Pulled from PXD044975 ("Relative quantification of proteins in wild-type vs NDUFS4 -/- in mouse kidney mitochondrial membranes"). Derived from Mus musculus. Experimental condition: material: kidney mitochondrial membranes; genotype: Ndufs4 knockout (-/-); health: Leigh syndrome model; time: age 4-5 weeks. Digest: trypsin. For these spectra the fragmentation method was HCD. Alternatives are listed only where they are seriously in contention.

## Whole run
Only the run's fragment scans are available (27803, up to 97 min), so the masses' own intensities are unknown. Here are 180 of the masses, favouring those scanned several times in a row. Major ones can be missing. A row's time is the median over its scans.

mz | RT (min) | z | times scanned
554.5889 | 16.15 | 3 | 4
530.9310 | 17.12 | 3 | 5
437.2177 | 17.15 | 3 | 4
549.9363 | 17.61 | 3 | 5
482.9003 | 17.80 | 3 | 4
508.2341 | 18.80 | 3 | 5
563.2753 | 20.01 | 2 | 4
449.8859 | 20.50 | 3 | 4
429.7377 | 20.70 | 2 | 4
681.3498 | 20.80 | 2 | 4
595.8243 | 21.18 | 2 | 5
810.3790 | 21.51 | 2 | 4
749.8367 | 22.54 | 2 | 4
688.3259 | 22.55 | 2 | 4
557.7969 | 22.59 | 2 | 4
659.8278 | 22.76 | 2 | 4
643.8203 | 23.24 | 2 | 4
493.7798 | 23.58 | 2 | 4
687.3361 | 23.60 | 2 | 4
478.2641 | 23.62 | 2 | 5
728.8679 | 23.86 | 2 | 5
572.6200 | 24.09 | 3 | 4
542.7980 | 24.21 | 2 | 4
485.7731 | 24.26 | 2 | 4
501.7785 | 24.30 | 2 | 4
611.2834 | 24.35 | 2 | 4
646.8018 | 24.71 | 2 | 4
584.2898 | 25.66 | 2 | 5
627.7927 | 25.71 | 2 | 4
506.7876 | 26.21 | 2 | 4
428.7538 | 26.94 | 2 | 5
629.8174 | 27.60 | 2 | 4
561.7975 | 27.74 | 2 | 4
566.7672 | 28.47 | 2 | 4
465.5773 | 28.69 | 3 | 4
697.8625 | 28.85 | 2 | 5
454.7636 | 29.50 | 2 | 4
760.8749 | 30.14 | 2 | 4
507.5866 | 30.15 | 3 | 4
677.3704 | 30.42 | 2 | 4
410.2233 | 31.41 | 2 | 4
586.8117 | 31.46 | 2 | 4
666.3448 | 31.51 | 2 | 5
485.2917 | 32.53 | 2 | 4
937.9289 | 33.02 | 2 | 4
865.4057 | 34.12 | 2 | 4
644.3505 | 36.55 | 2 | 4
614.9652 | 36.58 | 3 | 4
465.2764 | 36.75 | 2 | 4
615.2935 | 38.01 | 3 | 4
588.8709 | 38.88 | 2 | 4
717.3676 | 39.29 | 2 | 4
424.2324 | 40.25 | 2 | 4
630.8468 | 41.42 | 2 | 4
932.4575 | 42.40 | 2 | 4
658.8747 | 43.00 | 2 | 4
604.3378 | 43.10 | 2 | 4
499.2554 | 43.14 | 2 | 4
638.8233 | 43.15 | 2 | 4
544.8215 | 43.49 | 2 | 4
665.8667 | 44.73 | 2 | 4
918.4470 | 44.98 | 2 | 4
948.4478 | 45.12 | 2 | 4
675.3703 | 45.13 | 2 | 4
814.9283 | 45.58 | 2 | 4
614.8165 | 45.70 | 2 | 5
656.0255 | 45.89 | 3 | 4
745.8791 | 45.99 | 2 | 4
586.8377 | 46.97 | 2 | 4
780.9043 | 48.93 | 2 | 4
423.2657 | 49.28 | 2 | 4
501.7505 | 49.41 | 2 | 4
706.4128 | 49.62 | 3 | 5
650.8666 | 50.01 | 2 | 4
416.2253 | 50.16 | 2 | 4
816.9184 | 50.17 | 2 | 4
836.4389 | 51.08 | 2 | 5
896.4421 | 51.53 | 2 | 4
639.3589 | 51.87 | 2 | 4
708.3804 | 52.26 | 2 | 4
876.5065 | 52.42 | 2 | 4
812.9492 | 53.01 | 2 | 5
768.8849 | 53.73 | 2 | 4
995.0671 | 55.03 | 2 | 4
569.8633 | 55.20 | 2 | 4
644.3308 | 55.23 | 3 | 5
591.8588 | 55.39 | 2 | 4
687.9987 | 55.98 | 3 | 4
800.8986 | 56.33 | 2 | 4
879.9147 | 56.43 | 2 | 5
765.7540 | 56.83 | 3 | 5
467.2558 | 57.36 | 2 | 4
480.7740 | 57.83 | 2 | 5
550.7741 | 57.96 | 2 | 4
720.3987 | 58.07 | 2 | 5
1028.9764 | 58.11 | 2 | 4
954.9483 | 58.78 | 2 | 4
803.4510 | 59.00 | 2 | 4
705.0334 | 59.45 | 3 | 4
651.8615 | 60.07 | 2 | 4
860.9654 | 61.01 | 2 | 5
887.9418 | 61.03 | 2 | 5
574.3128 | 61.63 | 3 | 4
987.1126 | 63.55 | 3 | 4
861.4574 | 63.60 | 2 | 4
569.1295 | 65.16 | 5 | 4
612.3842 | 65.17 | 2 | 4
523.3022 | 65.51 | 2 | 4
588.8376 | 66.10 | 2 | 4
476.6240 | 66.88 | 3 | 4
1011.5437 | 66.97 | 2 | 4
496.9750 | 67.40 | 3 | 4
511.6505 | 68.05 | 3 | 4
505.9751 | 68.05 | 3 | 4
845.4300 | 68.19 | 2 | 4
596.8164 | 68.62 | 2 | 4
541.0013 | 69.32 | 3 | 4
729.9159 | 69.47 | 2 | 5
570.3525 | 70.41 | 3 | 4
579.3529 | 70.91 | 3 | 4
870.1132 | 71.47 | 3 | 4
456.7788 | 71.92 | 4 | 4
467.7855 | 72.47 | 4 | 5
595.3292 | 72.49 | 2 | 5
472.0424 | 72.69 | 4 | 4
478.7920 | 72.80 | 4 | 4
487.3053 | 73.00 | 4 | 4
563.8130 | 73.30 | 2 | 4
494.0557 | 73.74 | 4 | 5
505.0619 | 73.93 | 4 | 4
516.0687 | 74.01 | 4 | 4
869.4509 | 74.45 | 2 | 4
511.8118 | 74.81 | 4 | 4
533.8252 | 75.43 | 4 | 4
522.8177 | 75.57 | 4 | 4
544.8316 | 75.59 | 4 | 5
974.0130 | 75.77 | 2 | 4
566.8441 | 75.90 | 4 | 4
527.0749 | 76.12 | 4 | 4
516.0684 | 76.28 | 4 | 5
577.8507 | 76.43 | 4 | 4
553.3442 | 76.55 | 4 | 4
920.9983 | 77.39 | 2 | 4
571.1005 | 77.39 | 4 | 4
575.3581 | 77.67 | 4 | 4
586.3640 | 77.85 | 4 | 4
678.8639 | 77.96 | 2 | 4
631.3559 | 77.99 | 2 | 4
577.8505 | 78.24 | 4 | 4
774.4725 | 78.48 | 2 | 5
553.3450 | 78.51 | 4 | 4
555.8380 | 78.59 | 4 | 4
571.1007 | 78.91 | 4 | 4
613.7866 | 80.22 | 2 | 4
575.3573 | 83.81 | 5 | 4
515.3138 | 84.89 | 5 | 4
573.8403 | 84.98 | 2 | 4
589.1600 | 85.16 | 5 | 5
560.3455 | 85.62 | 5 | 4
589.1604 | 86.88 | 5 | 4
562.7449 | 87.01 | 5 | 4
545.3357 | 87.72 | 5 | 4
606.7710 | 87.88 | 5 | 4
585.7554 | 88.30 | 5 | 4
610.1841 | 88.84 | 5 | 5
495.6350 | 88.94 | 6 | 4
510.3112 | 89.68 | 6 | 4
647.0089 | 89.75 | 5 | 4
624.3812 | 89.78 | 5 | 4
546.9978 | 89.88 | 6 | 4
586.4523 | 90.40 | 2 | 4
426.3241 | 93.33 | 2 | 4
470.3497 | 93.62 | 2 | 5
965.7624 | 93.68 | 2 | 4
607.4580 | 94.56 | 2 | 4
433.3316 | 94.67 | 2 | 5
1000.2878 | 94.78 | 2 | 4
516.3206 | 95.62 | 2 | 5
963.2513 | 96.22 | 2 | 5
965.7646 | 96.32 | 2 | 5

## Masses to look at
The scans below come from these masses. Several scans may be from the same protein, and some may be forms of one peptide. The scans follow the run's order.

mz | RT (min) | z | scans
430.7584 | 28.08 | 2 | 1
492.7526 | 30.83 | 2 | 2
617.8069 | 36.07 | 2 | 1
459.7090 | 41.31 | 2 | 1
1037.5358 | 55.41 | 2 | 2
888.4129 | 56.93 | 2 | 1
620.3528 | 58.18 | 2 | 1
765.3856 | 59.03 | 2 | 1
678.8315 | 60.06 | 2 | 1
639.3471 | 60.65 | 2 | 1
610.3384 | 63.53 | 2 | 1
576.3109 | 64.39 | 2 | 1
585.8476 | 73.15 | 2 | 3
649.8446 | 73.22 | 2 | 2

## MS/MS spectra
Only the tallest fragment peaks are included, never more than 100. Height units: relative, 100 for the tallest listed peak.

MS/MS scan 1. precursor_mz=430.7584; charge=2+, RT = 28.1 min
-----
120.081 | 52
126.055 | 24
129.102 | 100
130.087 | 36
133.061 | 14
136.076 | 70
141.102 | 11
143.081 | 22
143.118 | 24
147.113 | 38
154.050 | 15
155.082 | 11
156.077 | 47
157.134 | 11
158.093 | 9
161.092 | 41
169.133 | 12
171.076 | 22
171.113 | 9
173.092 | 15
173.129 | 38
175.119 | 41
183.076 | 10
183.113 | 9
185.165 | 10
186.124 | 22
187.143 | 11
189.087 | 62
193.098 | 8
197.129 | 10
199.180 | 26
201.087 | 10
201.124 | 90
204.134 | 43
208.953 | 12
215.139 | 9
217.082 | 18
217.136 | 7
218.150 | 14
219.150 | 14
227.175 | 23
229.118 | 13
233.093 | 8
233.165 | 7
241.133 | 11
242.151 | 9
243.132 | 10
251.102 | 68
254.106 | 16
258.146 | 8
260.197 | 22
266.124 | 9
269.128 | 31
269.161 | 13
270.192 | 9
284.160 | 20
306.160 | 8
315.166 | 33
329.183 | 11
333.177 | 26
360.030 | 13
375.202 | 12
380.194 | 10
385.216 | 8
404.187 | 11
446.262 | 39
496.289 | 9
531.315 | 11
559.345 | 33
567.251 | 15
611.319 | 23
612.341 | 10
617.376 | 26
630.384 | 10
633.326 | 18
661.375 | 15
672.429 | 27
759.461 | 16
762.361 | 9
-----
Peak assignments: 147.11 = y1 +K; 204.13 = y2 +G; 333.18 = y3 +E; 446.26 = y4 +L; 559.35 = y5 +L; 672.43 = y6 +L; 759.46 = y7 +S; 189.09 = b2 +TS; 129.10 = y1-H2O; 130.09 = y1-NH3; 186.12 = y2-H2O; 315.17 = y3-H2O; 171.08 = b2-H2O; 284.16 = b3-H2O; 161.09 = a2
Proposed peptide: TSLLLEGK
Estimated probability: 99%
Other candidates: none close
Protein: D-amino-acid oxidase (Dao, P18894)

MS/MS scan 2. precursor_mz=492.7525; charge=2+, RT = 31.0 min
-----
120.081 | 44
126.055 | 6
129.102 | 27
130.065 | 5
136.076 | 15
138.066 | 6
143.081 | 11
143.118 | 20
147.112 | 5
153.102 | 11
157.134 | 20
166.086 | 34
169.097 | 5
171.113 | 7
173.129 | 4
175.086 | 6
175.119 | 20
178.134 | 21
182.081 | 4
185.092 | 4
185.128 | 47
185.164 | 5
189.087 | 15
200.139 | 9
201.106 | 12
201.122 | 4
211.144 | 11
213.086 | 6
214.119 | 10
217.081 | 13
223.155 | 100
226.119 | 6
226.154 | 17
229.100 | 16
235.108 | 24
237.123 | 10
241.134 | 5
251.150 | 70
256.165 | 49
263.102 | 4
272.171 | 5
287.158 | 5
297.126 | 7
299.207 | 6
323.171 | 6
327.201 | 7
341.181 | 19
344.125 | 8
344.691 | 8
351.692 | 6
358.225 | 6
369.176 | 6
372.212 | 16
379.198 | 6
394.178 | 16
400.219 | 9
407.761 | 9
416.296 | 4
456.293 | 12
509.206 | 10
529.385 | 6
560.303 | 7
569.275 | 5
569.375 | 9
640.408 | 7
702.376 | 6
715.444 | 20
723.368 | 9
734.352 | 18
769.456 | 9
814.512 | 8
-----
Peak assignments: 166.09 = y1 +F; 297.13 = y2 +M; 394.18 = y3 +P; 509.21 = y4 +D; 734.35 = y6 +PK; 251.15 = b2 +HL; 344.69 = b6++; 287.16 = b5-H2O++; 223.16 = a2; 341.18 = internal PKD; 344.13 = internal DPM; 569.28 = internal PKDPM; 120.08 = immonium F
Proposed peptide: HLPKDPMF
Estimated probability: 95%
Other candidates: none close
Protein: Citrate synthase, mitochondrial (Cs, Q9CZU6)

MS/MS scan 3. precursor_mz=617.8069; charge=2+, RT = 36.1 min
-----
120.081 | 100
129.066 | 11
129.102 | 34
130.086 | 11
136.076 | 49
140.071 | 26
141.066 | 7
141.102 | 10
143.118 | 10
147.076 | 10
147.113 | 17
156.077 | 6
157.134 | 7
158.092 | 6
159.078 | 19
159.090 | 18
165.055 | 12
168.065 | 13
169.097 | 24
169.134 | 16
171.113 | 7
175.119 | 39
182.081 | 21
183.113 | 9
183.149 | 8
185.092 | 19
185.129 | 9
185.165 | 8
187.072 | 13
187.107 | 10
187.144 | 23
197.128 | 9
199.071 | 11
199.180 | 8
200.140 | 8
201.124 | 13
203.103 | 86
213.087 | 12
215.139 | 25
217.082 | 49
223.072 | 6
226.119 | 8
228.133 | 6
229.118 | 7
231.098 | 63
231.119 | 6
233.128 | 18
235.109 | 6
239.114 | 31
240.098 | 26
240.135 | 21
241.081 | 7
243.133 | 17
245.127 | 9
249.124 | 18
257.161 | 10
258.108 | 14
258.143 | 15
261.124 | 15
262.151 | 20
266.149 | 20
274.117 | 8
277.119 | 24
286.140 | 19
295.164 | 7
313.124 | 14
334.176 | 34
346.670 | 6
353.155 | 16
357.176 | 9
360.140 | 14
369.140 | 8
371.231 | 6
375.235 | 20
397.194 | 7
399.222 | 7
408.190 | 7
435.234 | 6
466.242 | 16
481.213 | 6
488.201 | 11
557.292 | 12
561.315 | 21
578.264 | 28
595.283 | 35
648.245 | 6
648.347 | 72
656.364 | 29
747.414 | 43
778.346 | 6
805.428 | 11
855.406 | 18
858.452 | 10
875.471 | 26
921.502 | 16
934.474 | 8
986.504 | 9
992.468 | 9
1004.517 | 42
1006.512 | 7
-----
Peak assignments: 175.12 = y1 +R; 262.15 = y2 +S; 375.24 = y3 +L; 561.32 = y4 +W; 648.35 = y5 +S; 747.41 = y6 +V; 875.47 = y7 +Q; 1004.52 = y8 +E; 231.10 = b2 +TE; 360.14 = b3 +E; 488.20 = b4 +Q; 158.09 = y1-NH3; 245.13 = y2-NH3; 858.45 = y7-NH3; 986.50 = y8-H2O; 213.09 = b2-H2O; 203.10 = a2; 357.18 = internal EQV; 159.09 = immonium W
Proposed peptide: TEEQVSWLSR
Estimated probability: 99%
Other candidates: none close
Protein: Citrate synthase, mitochondrial (Cs, Q9CZU6)

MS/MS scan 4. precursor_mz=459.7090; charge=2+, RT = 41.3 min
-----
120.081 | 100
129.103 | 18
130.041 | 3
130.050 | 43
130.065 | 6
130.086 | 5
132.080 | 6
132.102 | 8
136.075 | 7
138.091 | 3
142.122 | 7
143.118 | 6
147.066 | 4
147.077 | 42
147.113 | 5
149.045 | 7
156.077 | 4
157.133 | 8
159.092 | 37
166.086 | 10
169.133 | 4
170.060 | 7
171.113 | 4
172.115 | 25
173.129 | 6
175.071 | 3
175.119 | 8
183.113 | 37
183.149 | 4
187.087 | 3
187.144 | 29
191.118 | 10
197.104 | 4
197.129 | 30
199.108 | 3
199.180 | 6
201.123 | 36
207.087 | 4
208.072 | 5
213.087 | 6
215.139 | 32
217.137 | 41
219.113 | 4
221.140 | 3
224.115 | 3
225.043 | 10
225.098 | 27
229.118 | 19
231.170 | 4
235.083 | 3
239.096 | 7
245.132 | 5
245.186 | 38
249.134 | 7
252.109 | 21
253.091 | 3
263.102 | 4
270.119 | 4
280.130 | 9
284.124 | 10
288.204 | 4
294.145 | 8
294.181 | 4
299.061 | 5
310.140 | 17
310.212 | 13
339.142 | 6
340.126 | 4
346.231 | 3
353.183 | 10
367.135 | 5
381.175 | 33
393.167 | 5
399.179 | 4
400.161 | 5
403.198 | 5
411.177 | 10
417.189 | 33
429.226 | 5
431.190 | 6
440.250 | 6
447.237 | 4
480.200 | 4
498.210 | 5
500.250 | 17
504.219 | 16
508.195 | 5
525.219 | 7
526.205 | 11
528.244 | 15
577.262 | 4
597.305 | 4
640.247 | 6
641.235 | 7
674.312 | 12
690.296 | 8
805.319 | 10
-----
Peak assignments: 166.09 = y1 +F; 280.13 = y2 +N; 417.19 = y3 +H; 504.22 = y4 +S; 690.30 = y5 +W; 805.32 = y6 +D; 229.12 = b2 +LD; 263.10 = y2-NH3; 399.18 = y3-H2O; 400.16 = y3-NH3; 201.12 = a2; 339.14 = internal SHN; 393.17 = internal WSH-H2O; 411.18 = internal WSH; 525.22 = internal WSHN; 526.21 = internal DWSH; 120.08 = immonium F; 159.09 = immonium W
Proposed peptide: LDWSHNF
Estimated probability: 90%
Other candidates: none close
Protein: Citrate synthase, mitochondrial (Cs, Q9CZU6)

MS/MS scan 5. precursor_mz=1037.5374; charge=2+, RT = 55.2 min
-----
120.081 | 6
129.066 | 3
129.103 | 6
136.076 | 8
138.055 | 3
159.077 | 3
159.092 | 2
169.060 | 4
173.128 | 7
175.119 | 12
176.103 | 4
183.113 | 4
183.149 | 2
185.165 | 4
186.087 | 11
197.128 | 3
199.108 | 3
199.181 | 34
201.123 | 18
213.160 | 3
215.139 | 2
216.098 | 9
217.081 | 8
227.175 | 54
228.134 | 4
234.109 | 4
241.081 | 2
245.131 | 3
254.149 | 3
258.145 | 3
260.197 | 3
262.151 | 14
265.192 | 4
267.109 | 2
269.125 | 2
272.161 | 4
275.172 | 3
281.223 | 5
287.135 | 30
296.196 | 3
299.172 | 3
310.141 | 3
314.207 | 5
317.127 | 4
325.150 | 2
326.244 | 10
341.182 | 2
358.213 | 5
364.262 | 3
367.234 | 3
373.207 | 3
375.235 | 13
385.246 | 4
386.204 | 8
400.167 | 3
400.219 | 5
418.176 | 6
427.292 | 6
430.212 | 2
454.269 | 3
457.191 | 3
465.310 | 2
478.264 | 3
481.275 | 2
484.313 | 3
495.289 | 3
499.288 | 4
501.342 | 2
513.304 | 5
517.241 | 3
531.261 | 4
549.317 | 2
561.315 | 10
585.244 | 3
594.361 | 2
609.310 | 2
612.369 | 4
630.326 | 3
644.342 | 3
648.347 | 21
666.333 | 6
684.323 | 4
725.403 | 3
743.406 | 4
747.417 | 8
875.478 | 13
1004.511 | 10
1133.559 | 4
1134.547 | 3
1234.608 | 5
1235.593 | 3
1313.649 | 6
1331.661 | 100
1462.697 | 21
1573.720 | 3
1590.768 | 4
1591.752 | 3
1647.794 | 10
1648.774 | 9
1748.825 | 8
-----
Compared with scan 3, this peptide measures about 839.46 Da heavier. Recurring here: scan 3's y1, y2, y3, y4, y5, y6, y7 and y8.
Peak assignments: 175.12 = y1 +R; 262.15 = y2 +S; 375.24 = y3 +L; 561.32 = y4 +W; 648.35 = y5 +S; 747.42 = y6 +V; 875.48 = y7 +Q; 1004.51 = y8 +E; 1133.56 = y9 +E; 1234.61 = y10 +T; 1331.66 = y11 +P; 666.33 = y11++; 1462.70 = y12 +M; 1590.77 = y13 +Q; 1647.79 = y14 +G; 1748.83 = y15 +T; 227.18 = b2 +LL; 326.24 = b3 +V; 427.29 = b4 +T; 484.31 = b5 +G; 612.37 = b6 +Q; 743.41 = b7 +M; 358.21 = y3-NH3; 1313.65 = y11-H2O; 1573.72 = y13-NH3; 594.36 = b6-H2O; 725.40 = b7-H2O; 199.18 = a2; 159.08 = internal TG; 173.13 = internal VT-CO; 183.11 = internal VT-H2O; 185.17 = internal LV-CO; 186.09 = internal GQ; 199.11 = internal PT; 201.12 = internal VT; 213.16 = internal LV; 228.13 = internal QV; 258.15 = internal VTG; 269.13 = internal TGQ-H2O; 287.14 = internal TGQ; 296.20 = internal LVT-H2O; 314.21 = internal LVT; 317.13 = internal GQM; 386.20 = internal VTGQ; 418.18 = internal TGQM; 457.19 = internal PTEE; 684.32 = internal PTEEQV; 159.09 = immonium W
Proposed peptide: LLVTGQMPTEEQVSWLSR
Estimated probability: 99%
Other candidates: none close
Protein: Citrate synthase, mitochondrial (Cs, Q9CZU6)

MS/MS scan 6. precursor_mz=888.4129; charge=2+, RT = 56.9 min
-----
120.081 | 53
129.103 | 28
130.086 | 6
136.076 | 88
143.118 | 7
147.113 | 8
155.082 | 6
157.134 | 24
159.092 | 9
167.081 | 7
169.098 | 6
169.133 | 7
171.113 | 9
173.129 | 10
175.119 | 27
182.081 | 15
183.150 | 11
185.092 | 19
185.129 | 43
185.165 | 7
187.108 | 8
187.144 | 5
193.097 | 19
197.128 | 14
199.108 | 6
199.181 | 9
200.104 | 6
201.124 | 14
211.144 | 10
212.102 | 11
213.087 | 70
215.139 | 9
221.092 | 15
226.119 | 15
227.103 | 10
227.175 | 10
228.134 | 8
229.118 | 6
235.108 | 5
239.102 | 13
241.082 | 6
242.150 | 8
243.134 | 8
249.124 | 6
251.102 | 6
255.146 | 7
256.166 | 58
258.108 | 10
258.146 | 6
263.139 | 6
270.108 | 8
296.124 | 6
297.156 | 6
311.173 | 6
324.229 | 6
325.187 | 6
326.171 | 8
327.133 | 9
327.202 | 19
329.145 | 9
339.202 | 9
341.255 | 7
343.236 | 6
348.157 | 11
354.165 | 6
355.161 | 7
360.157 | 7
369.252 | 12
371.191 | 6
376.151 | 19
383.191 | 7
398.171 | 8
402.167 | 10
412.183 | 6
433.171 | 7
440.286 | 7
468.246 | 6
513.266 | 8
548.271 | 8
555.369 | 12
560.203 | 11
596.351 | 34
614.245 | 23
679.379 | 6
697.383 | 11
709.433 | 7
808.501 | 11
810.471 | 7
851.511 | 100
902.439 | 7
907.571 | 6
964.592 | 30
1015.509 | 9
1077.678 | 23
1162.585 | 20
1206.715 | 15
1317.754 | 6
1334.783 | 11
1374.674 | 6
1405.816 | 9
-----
Peak assignments: 182.08 = y1 +Y; 239.10 = y2 +G; 402.17 = y3 +Y; 614.25 = y5 +PD; 343.24 = b3 +KLT; 440.29 = b4 +P; 902.44 = b8; 1015.51 = b9 +L; 1162.59 = b10 +F; 1374.67 = b12 +PD; 221.09 = y2-H2O; 120.08 = immonium F; 136.08 = immonium Y
Proposed peptide: KLTPSEMDLFPDYGY
Estimated probability: 90%
Other candidates: none close
Protein: D-amino-acid oxidase (Dao, P18894)

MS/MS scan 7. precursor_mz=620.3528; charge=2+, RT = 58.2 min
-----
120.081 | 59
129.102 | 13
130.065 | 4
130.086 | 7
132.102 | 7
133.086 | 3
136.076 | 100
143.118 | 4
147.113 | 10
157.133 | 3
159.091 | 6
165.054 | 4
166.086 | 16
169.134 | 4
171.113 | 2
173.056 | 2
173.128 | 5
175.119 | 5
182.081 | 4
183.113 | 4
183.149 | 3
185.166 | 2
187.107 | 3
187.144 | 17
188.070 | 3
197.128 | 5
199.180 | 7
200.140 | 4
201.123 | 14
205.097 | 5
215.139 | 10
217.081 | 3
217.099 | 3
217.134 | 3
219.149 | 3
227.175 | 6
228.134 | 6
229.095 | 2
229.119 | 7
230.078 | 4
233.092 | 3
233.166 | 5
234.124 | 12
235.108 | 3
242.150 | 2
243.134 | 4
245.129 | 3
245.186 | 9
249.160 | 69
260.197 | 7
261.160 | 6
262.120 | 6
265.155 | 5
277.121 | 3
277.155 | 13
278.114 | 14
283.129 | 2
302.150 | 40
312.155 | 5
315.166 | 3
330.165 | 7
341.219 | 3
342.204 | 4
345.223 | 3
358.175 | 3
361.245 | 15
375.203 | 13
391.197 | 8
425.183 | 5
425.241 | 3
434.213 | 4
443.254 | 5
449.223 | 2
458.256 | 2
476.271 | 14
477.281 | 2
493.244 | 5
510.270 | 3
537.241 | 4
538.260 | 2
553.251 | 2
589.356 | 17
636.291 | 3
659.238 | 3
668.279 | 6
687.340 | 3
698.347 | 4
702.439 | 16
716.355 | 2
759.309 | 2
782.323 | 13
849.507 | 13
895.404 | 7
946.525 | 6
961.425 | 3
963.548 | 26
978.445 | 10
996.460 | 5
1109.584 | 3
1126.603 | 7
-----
Peak assignments: 147.11 = y1 +K; 260.20 = y2 +L; 361.25 = y3 +T; 476.27 = y4 +D; 589.36 = y5 +L; 702.44 = y6 +L; 849.51 = y7 +F; 963.55 = y8 +N; 1126.60 = y9 +Y; 277.16 = b2 +IY; 391.20 = b3 +N; 538.26 = b4 +F; 129.10 = y1-H2O; 130.09 = y1-NH3; 458.26 = y4-H2O; 946.53 = y8-NH3; 1109.58 = y9-NH3; 249.16 = a2; 510.27 = a4; 187.14 = internal TL-CO; 197.13 = internal TL-H2O; 199.18 = internal LL-CO; 201.12 = internal LD-CO; 215.14 = internal TL; 217.08 = internal DT; 227.18 = internal LL; 229.12 = internal LD; 233.17 = internal FL-CO; 234.12 = internal NF-CO; 261.16 = internal FL; 262.12 = internal NF; 278.11 = internal YN; 312.16 = internal LDT-H2O; 330.17 = internal LDT; 342.20 = internal LLD; 375.20 = internal NFL; 425.18 = internal YNF; 120.08 = immonium F; 136.08 = immonium Y
Proposed peptide: IYNFLLDTLK
Estimated probability: 99%
Other candidates: none close
Protein: Bifunctional epoxide hydrolase 2 (Ephx2, P34914)

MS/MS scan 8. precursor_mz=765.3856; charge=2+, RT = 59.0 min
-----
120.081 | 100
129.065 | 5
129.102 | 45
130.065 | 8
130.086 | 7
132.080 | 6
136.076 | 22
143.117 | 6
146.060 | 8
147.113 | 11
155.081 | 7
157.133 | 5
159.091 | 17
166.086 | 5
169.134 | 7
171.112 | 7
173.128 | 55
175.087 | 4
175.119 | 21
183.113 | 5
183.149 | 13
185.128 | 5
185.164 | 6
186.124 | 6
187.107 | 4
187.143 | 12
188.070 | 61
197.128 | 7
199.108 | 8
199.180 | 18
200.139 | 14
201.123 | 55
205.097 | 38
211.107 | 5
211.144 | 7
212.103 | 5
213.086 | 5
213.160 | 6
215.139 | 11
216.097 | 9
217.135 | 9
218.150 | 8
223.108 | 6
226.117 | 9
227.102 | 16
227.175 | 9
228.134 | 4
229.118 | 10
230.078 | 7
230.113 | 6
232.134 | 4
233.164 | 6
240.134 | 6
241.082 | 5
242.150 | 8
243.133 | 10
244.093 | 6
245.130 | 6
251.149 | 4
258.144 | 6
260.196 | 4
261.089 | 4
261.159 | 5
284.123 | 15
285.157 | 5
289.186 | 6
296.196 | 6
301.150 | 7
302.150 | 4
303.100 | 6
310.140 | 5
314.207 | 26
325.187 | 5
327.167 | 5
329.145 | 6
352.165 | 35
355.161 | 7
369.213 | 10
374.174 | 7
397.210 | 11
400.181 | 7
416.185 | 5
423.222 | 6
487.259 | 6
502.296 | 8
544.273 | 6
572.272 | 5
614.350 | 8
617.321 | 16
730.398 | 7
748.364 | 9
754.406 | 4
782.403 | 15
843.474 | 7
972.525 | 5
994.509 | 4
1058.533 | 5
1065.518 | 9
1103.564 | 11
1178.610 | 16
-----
Peak assignments: 205.10 = y1 +W; 352.17 = y2 +F; 748.36 = y6; 200.14 = b2 +AK; 572.27 = b6; 782.40 = b8 +PL; 1065.52 = b11 +PEG; 1178.61 = b12 +L; 183.11 = b2-NH3; 240.13 = b3-NH3; 544.27 = a6; 754.41 = a8; 244.09 = internal GGE; 284.12 = internal PEG; 397.21 = internal LPEG; 120.08 = immonium F; 159.09 = immonium W
Proposed peptide: AKGGEEPLPEGLFW
Estimated probability: 85%
Other candidates: none close
Protein: Citrate synthase, mitochondrial (Cs, Q9CZU6)

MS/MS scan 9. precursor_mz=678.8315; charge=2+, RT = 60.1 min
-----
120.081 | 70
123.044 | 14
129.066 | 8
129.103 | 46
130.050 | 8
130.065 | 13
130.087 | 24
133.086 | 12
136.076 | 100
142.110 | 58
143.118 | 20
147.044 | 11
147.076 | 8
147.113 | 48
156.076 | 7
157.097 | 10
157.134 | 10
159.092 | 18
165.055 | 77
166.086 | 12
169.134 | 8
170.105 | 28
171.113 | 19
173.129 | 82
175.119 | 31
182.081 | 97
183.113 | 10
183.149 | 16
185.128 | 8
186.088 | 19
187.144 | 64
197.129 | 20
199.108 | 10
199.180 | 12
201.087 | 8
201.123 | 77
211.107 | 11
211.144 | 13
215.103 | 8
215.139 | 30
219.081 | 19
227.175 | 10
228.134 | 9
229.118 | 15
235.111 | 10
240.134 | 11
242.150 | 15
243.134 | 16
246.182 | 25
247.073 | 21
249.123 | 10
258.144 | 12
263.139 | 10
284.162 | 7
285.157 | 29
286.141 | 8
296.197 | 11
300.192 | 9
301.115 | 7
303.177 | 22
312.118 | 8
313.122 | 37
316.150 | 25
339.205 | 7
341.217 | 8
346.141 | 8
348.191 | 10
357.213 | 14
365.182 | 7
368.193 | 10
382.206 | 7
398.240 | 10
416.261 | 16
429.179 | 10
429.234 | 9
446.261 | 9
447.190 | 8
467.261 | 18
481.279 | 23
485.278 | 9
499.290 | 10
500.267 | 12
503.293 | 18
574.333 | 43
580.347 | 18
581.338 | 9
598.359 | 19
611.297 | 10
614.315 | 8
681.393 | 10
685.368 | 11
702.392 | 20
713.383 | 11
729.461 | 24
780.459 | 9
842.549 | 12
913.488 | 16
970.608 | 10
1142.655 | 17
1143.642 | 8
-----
Peak assignments: 182.08 = y1 +Y; 313.12 = y2 +M; 201.12 = b2 +TV; 300.19 = b3 +V; 357.21 = b4 +G; 598.36 = b6 +QI; 183.11 = b2-H2O; 339.21 = b4-H2O; 467.26 = b5-H2O; 580.35 = b6-H2O; 681.39 = b7-H2O; 780.46 = b8-H2O; 173.13 = a2; 285.16 = internal VGQ; 316.15 = internal TVD; 346.14 = internal VDM; 398.24 = internal VGQI; 429.23 = internal ITVD; 447.19 = internal TVDM; 136.08 = immonium Y
Proposed peptide: TVVGQITVDMMY
Estimated probability: 99%
Other candidates: none close
Protein: Citrate synthase, mitochondrial (Cs, Q9CZU6)

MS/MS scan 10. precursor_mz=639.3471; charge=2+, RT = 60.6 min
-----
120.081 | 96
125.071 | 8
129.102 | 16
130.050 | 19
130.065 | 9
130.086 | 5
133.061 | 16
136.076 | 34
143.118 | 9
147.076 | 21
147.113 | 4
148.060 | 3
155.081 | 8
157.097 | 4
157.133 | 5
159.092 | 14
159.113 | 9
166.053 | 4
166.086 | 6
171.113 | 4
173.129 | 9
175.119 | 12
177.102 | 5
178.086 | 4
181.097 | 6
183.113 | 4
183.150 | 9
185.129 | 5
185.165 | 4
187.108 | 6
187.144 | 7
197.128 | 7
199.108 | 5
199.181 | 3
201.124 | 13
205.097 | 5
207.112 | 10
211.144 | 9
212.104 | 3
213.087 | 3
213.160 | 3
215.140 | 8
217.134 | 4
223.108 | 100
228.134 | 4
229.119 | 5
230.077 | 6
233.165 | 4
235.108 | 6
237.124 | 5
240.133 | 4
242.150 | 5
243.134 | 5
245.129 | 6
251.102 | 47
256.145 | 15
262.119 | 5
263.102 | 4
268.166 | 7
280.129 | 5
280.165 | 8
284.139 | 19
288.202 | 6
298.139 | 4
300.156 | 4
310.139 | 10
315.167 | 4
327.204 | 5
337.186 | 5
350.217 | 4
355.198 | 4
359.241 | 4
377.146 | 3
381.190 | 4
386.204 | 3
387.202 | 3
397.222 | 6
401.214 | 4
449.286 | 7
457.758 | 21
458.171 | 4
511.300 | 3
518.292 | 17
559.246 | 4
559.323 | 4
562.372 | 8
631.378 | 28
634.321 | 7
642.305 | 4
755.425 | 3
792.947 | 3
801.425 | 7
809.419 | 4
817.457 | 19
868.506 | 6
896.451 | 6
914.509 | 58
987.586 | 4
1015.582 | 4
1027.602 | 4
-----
Peak assignments: 288.20 = y2 +RL; 518.29 = y4 +TE; 631.38 = y5 +L; 817.46 = y6 +W; 914.51 = y7 +P; 457.76 = y7++; 1027.60 = y8 +L; 251.10 = b2 +SY; 223.11 = a2; 387.20 = internal TER; 397.22 = internal LPW; 136.08 = immonium Y; 159.09 = immonium W
Proposed peptide: SYLPWLTERL
Estimated probability: 99%
Other candidates: none close
Protein: D-amino-acid oxidase (Dao, P18894)

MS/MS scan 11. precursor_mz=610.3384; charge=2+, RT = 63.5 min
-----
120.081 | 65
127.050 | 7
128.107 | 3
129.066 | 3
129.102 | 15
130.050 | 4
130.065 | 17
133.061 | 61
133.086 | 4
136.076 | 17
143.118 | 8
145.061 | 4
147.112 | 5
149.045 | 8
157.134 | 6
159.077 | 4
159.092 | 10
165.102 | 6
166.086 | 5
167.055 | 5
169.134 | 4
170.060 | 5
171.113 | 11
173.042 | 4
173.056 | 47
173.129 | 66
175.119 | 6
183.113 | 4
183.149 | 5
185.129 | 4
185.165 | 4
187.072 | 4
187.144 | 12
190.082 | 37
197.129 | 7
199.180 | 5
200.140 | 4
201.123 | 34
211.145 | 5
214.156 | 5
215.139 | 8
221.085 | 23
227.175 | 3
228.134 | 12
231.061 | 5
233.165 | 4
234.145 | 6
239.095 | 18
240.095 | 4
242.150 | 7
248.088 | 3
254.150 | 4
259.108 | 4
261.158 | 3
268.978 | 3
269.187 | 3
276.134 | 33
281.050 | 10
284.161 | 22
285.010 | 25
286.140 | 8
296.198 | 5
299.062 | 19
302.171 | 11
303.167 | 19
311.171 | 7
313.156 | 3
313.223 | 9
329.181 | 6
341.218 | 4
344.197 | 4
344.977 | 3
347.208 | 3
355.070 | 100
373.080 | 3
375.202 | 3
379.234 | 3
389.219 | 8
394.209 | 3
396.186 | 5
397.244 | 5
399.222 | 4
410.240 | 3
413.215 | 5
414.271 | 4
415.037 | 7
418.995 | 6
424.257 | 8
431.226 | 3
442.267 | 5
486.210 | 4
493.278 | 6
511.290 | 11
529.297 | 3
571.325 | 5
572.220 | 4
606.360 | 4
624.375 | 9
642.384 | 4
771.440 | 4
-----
Peak assignments: 133.06 = y1 +N; 190.08 = y2 +G; 303.17 = y3 +L; 431.23 = y4 +Q; 201.12 = b2 +TV; 302.17 = b3 +T; 529.30 = b6 +LGG; 642.38 = b7 +I; 173.06 = y2-NH3; 286.14 = y3-NH3; 413.22 = y4-H2O; 183.11 = b2-H2O; 284.16 = b3-H2O; 397.24 = b4-H2O; 511.29 = b6-H2O; 624.38 = b7-H2O; 771.44 = b8-H2O; 173.13 = a2; 228.13 = internal LGG; 329.18 = internal TLGG; 341.22 = internal LGGI; 375.20 = internal GGIF; 389.22 = internal IFQ; 120.08 = immonium F
Proposed peptide: TVTLGGIFQLGN
Estimated probability: 99%
Other candidates: none close
Protein: D-amino-acid oxidase (Dao, P18894)

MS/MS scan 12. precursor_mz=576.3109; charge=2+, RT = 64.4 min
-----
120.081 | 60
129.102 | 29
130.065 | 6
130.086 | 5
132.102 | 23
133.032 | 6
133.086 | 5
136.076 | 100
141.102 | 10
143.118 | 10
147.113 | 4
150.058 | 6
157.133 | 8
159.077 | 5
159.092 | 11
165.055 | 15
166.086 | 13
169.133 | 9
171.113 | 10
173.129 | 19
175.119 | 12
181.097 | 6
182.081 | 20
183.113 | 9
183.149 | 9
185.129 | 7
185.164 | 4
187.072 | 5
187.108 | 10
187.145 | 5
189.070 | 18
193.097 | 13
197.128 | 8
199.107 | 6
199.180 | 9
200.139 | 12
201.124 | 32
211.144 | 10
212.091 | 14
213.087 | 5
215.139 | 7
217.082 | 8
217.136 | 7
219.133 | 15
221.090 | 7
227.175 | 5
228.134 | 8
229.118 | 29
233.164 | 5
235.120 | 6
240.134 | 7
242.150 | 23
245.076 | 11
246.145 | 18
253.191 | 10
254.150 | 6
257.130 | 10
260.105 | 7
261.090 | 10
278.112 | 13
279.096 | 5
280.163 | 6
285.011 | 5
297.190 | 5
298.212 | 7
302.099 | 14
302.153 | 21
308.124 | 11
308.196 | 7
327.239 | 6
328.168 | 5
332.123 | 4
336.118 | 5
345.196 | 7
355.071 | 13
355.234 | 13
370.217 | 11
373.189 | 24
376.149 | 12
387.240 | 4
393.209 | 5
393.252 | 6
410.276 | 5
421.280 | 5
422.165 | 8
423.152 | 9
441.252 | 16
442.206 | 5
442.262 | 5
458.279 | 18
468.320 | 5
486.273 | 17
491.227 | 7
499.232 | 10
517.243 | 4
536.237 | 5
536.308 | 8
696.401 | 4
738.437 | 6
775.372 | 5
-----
Peak assignments: 132.10 = y1 +L; 246.15 = y2 +N; 189.07 = b2 +MG; 302.15 = b3 +L; 373.19 = b4 +A; 486.27 = b5 +L; 228.13 = y2-H2O; 229.12 = y2-NH3; 536.24 = y5-NH3; 345.20 = a4; 458.28 = a5; 242.15 = internal GLA; 298.21 = internal LAL; 308.12 = internal SGY; 355.23 = internal GLAL; 422.17 = internal SGYN; 136.08 = immonium Y
Proposed peptide: MGLALISGYNL
Estimated probability: 99%
Other candidates: none close
Protein: D-amino-acid oxidase (Dao, P18894)

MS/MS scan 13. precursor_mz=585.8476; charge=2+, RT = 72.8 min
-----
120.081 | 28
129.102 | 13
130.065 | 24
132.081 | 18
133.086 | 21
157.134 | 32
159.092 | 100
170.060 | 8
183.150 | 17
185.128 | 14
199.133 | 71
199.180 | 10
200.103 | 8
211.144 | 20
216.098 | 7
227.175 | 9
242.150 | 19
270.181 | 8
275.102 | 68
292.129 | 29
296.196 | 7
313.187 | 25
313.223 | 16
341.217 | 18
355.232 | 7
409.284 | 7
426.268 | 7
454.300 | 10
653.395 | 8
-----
Peak assignments: 292.13 = y2 +WS; 185.13 = b2 +AL; 242.15 = b3 +G; 341.22 = b4 +V; 454.30 = b5 +L; 653.40 = b7 +AQ; 157.13 = a2; 313.22 = a4; 270.18 = internal LGV; 313.19 = internal LAQ; 355.23 = internal QLI; 426.27 = internal LAQL; 159.09 = immonium W
Proposed peptide: ALGVLAQLIWS
Estimated probability: 99%
Other candidates: none close
Protein: Citrate synthase, mitochondrial (Cs, Q9CZU6)

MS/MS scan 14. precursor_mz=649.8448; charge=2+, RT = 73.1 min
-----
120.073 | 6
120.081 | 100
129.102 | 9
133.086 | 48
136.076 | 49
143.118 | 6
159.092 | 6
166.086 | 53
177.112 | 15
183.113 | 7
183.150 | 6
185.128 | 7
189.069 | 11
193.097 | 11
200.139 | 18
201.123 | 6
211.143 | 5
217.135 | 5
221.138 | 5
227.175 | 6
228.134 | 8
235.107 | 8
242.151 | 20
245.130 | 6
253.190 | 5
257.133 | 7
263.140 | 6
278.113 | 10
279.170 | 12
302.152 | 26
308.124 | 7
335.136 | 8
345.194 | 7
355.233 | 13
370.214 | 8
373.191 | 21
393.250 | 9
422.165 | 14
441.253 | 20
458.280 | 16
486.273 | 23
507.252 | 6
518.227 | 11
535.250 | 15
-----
Against scan 12, this peptide measures about 147.07 Da heavier. The peaks in common include that scan's b2, b3, b4 and b5. Shifted by that mass: scan 12's y1 to 279.17 (y2 here).
Peak assignments: 166.09 = y1 +F; 279.17 = y2 +L; 189.07 = b2 +MG; 302.15 = b3 +L; 373.19 = b4 +A; 486.27 = b5 +L; 345.19 = a4; 458.28 = a5; 183.11 = internal IS-H2O; 185.13 = internal LA; 200.14 = internal NL-CO; 201.12 = internal IS; 227.18 = internal LI; 228.13 = internal NL; 242.15 = internal GLA; 278.11 = internal YN; 308.12 = internal SGY; 335.14 = internal GYN; 355.23 = internal GLAL; 422.17 = internal SGYN; 120.08 = immonium F; 136.08 = immonium Y
Proposed peptide: MGLALISGYNLF
Estimated probability: 99%
Other candidates: none close
Protein: D-amino-acid oxidase (Dao, P18894)

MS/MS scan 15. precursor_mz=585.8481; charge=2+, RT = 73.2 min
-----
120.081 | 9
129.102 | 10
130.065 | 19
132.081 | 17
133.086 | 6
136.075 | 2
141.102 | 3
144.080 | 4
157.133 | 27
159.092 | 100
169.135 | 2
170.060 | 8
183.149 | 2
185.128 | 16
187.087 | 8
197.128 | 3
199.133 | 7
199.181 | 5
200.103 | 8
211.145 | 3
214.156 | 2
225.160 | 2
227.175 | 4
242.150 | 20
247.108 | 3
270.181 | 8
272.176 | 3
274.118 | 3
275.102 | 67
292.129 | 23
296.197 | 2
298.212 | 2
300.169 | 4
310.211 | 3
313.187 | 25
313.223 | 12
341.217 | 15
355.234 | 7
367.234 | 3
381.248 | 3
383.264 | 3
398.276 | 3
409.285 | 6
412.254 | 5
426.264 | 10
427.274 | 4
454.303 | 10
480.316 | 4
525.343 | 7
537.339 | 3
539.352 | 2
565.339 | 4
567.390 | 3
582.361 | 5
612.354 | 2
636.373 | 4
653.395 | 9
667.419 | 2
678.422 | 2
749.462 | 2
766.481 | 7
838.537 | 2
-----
The same precursor as scan 13 and at about the same time. Recurring here: scan 13's b2, b3, b4, b5, b7 and y2.
Peak assignments: 292.13 = y2 +WS; 185.13 = b2 +AL; 242.15 = b3 +G; 341.22 = b4 +V; 454.30 = b5 +L; 525.34 = b6 +A; 653.40 = b7 +Q; 766.48 = b8 +L; 274.12 = y2-H2O; 636.37 = b7-NH3; 749.46 = b8-NH3; 157.13 = a2; 214.16 = a3; 313.22 = a4; 199.18 = internal LI-CO; 200.10 = internal AQ; 227.18 = internal LI; 270.18 = internal LGV; 272.18 = internal IW-CO; 300.17 = internal IW; 313.19 = internal LAQ; 355.23 = internal QLI; 383.26 = internal LGVL; 412.25 = internal VLAQ; 159.09 = immonium W
Proposed peptide: ALGVLAQLIWS
Estimated probability: 99%
Other candidates: none close
Protein: Citrate synthase, mitochondrial (Cs, Q9CZU6)

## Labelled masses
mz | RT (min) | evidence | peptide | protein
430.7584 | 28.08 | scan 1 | TSLLLEGK | Dao
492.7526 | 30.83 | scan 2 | HLPKDPMF | Cs
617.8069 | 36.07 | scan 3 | TEEQVSWLSR | Cs
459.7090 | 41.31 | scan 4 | LDWSHNF | Cs
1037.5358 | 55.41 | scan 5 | LLVTGQMPTEEQVSWLSR | Cs
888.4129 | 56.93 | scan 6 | KLTPSEMDLFPDYGY | Dao
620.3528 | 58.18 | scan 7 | IYNFLLDTLK | Ephx2
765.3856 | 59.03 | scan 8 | AKGGEEPLPEGLFW | Cs
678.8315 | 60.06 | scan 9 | TVVGQITVDMMY | Cs
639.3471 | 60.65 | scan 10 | SYLPWLTERL | Dao
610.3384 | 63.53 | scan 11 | TVTLGGIFQLGN | Dao
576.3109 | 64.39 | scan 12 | MGLALISGYNL | Dao
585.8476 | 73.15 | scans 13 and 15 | ALGVLAQLIWS | Cs
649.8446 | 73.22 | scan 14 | MGLALISGYNLF | Dao

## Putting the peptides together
- Scans 1, 6, 10, 11, 12 and 14: 6 peptides of D-amino-acid oxidase (Dao, P18894). These scans cover residues 86-97, 115-129, 134-151 and 233-244 of its 345 residues.
- Scans 2, 3, 4, 5, 8, 9, 13 and 15: 7 peptides of Citrate synthase, mitochondrial (Cs, Q9CZU6). These scans cover residues 58-69, 108-139, 234-240, 367-374 and 429-439 of its 464 residues.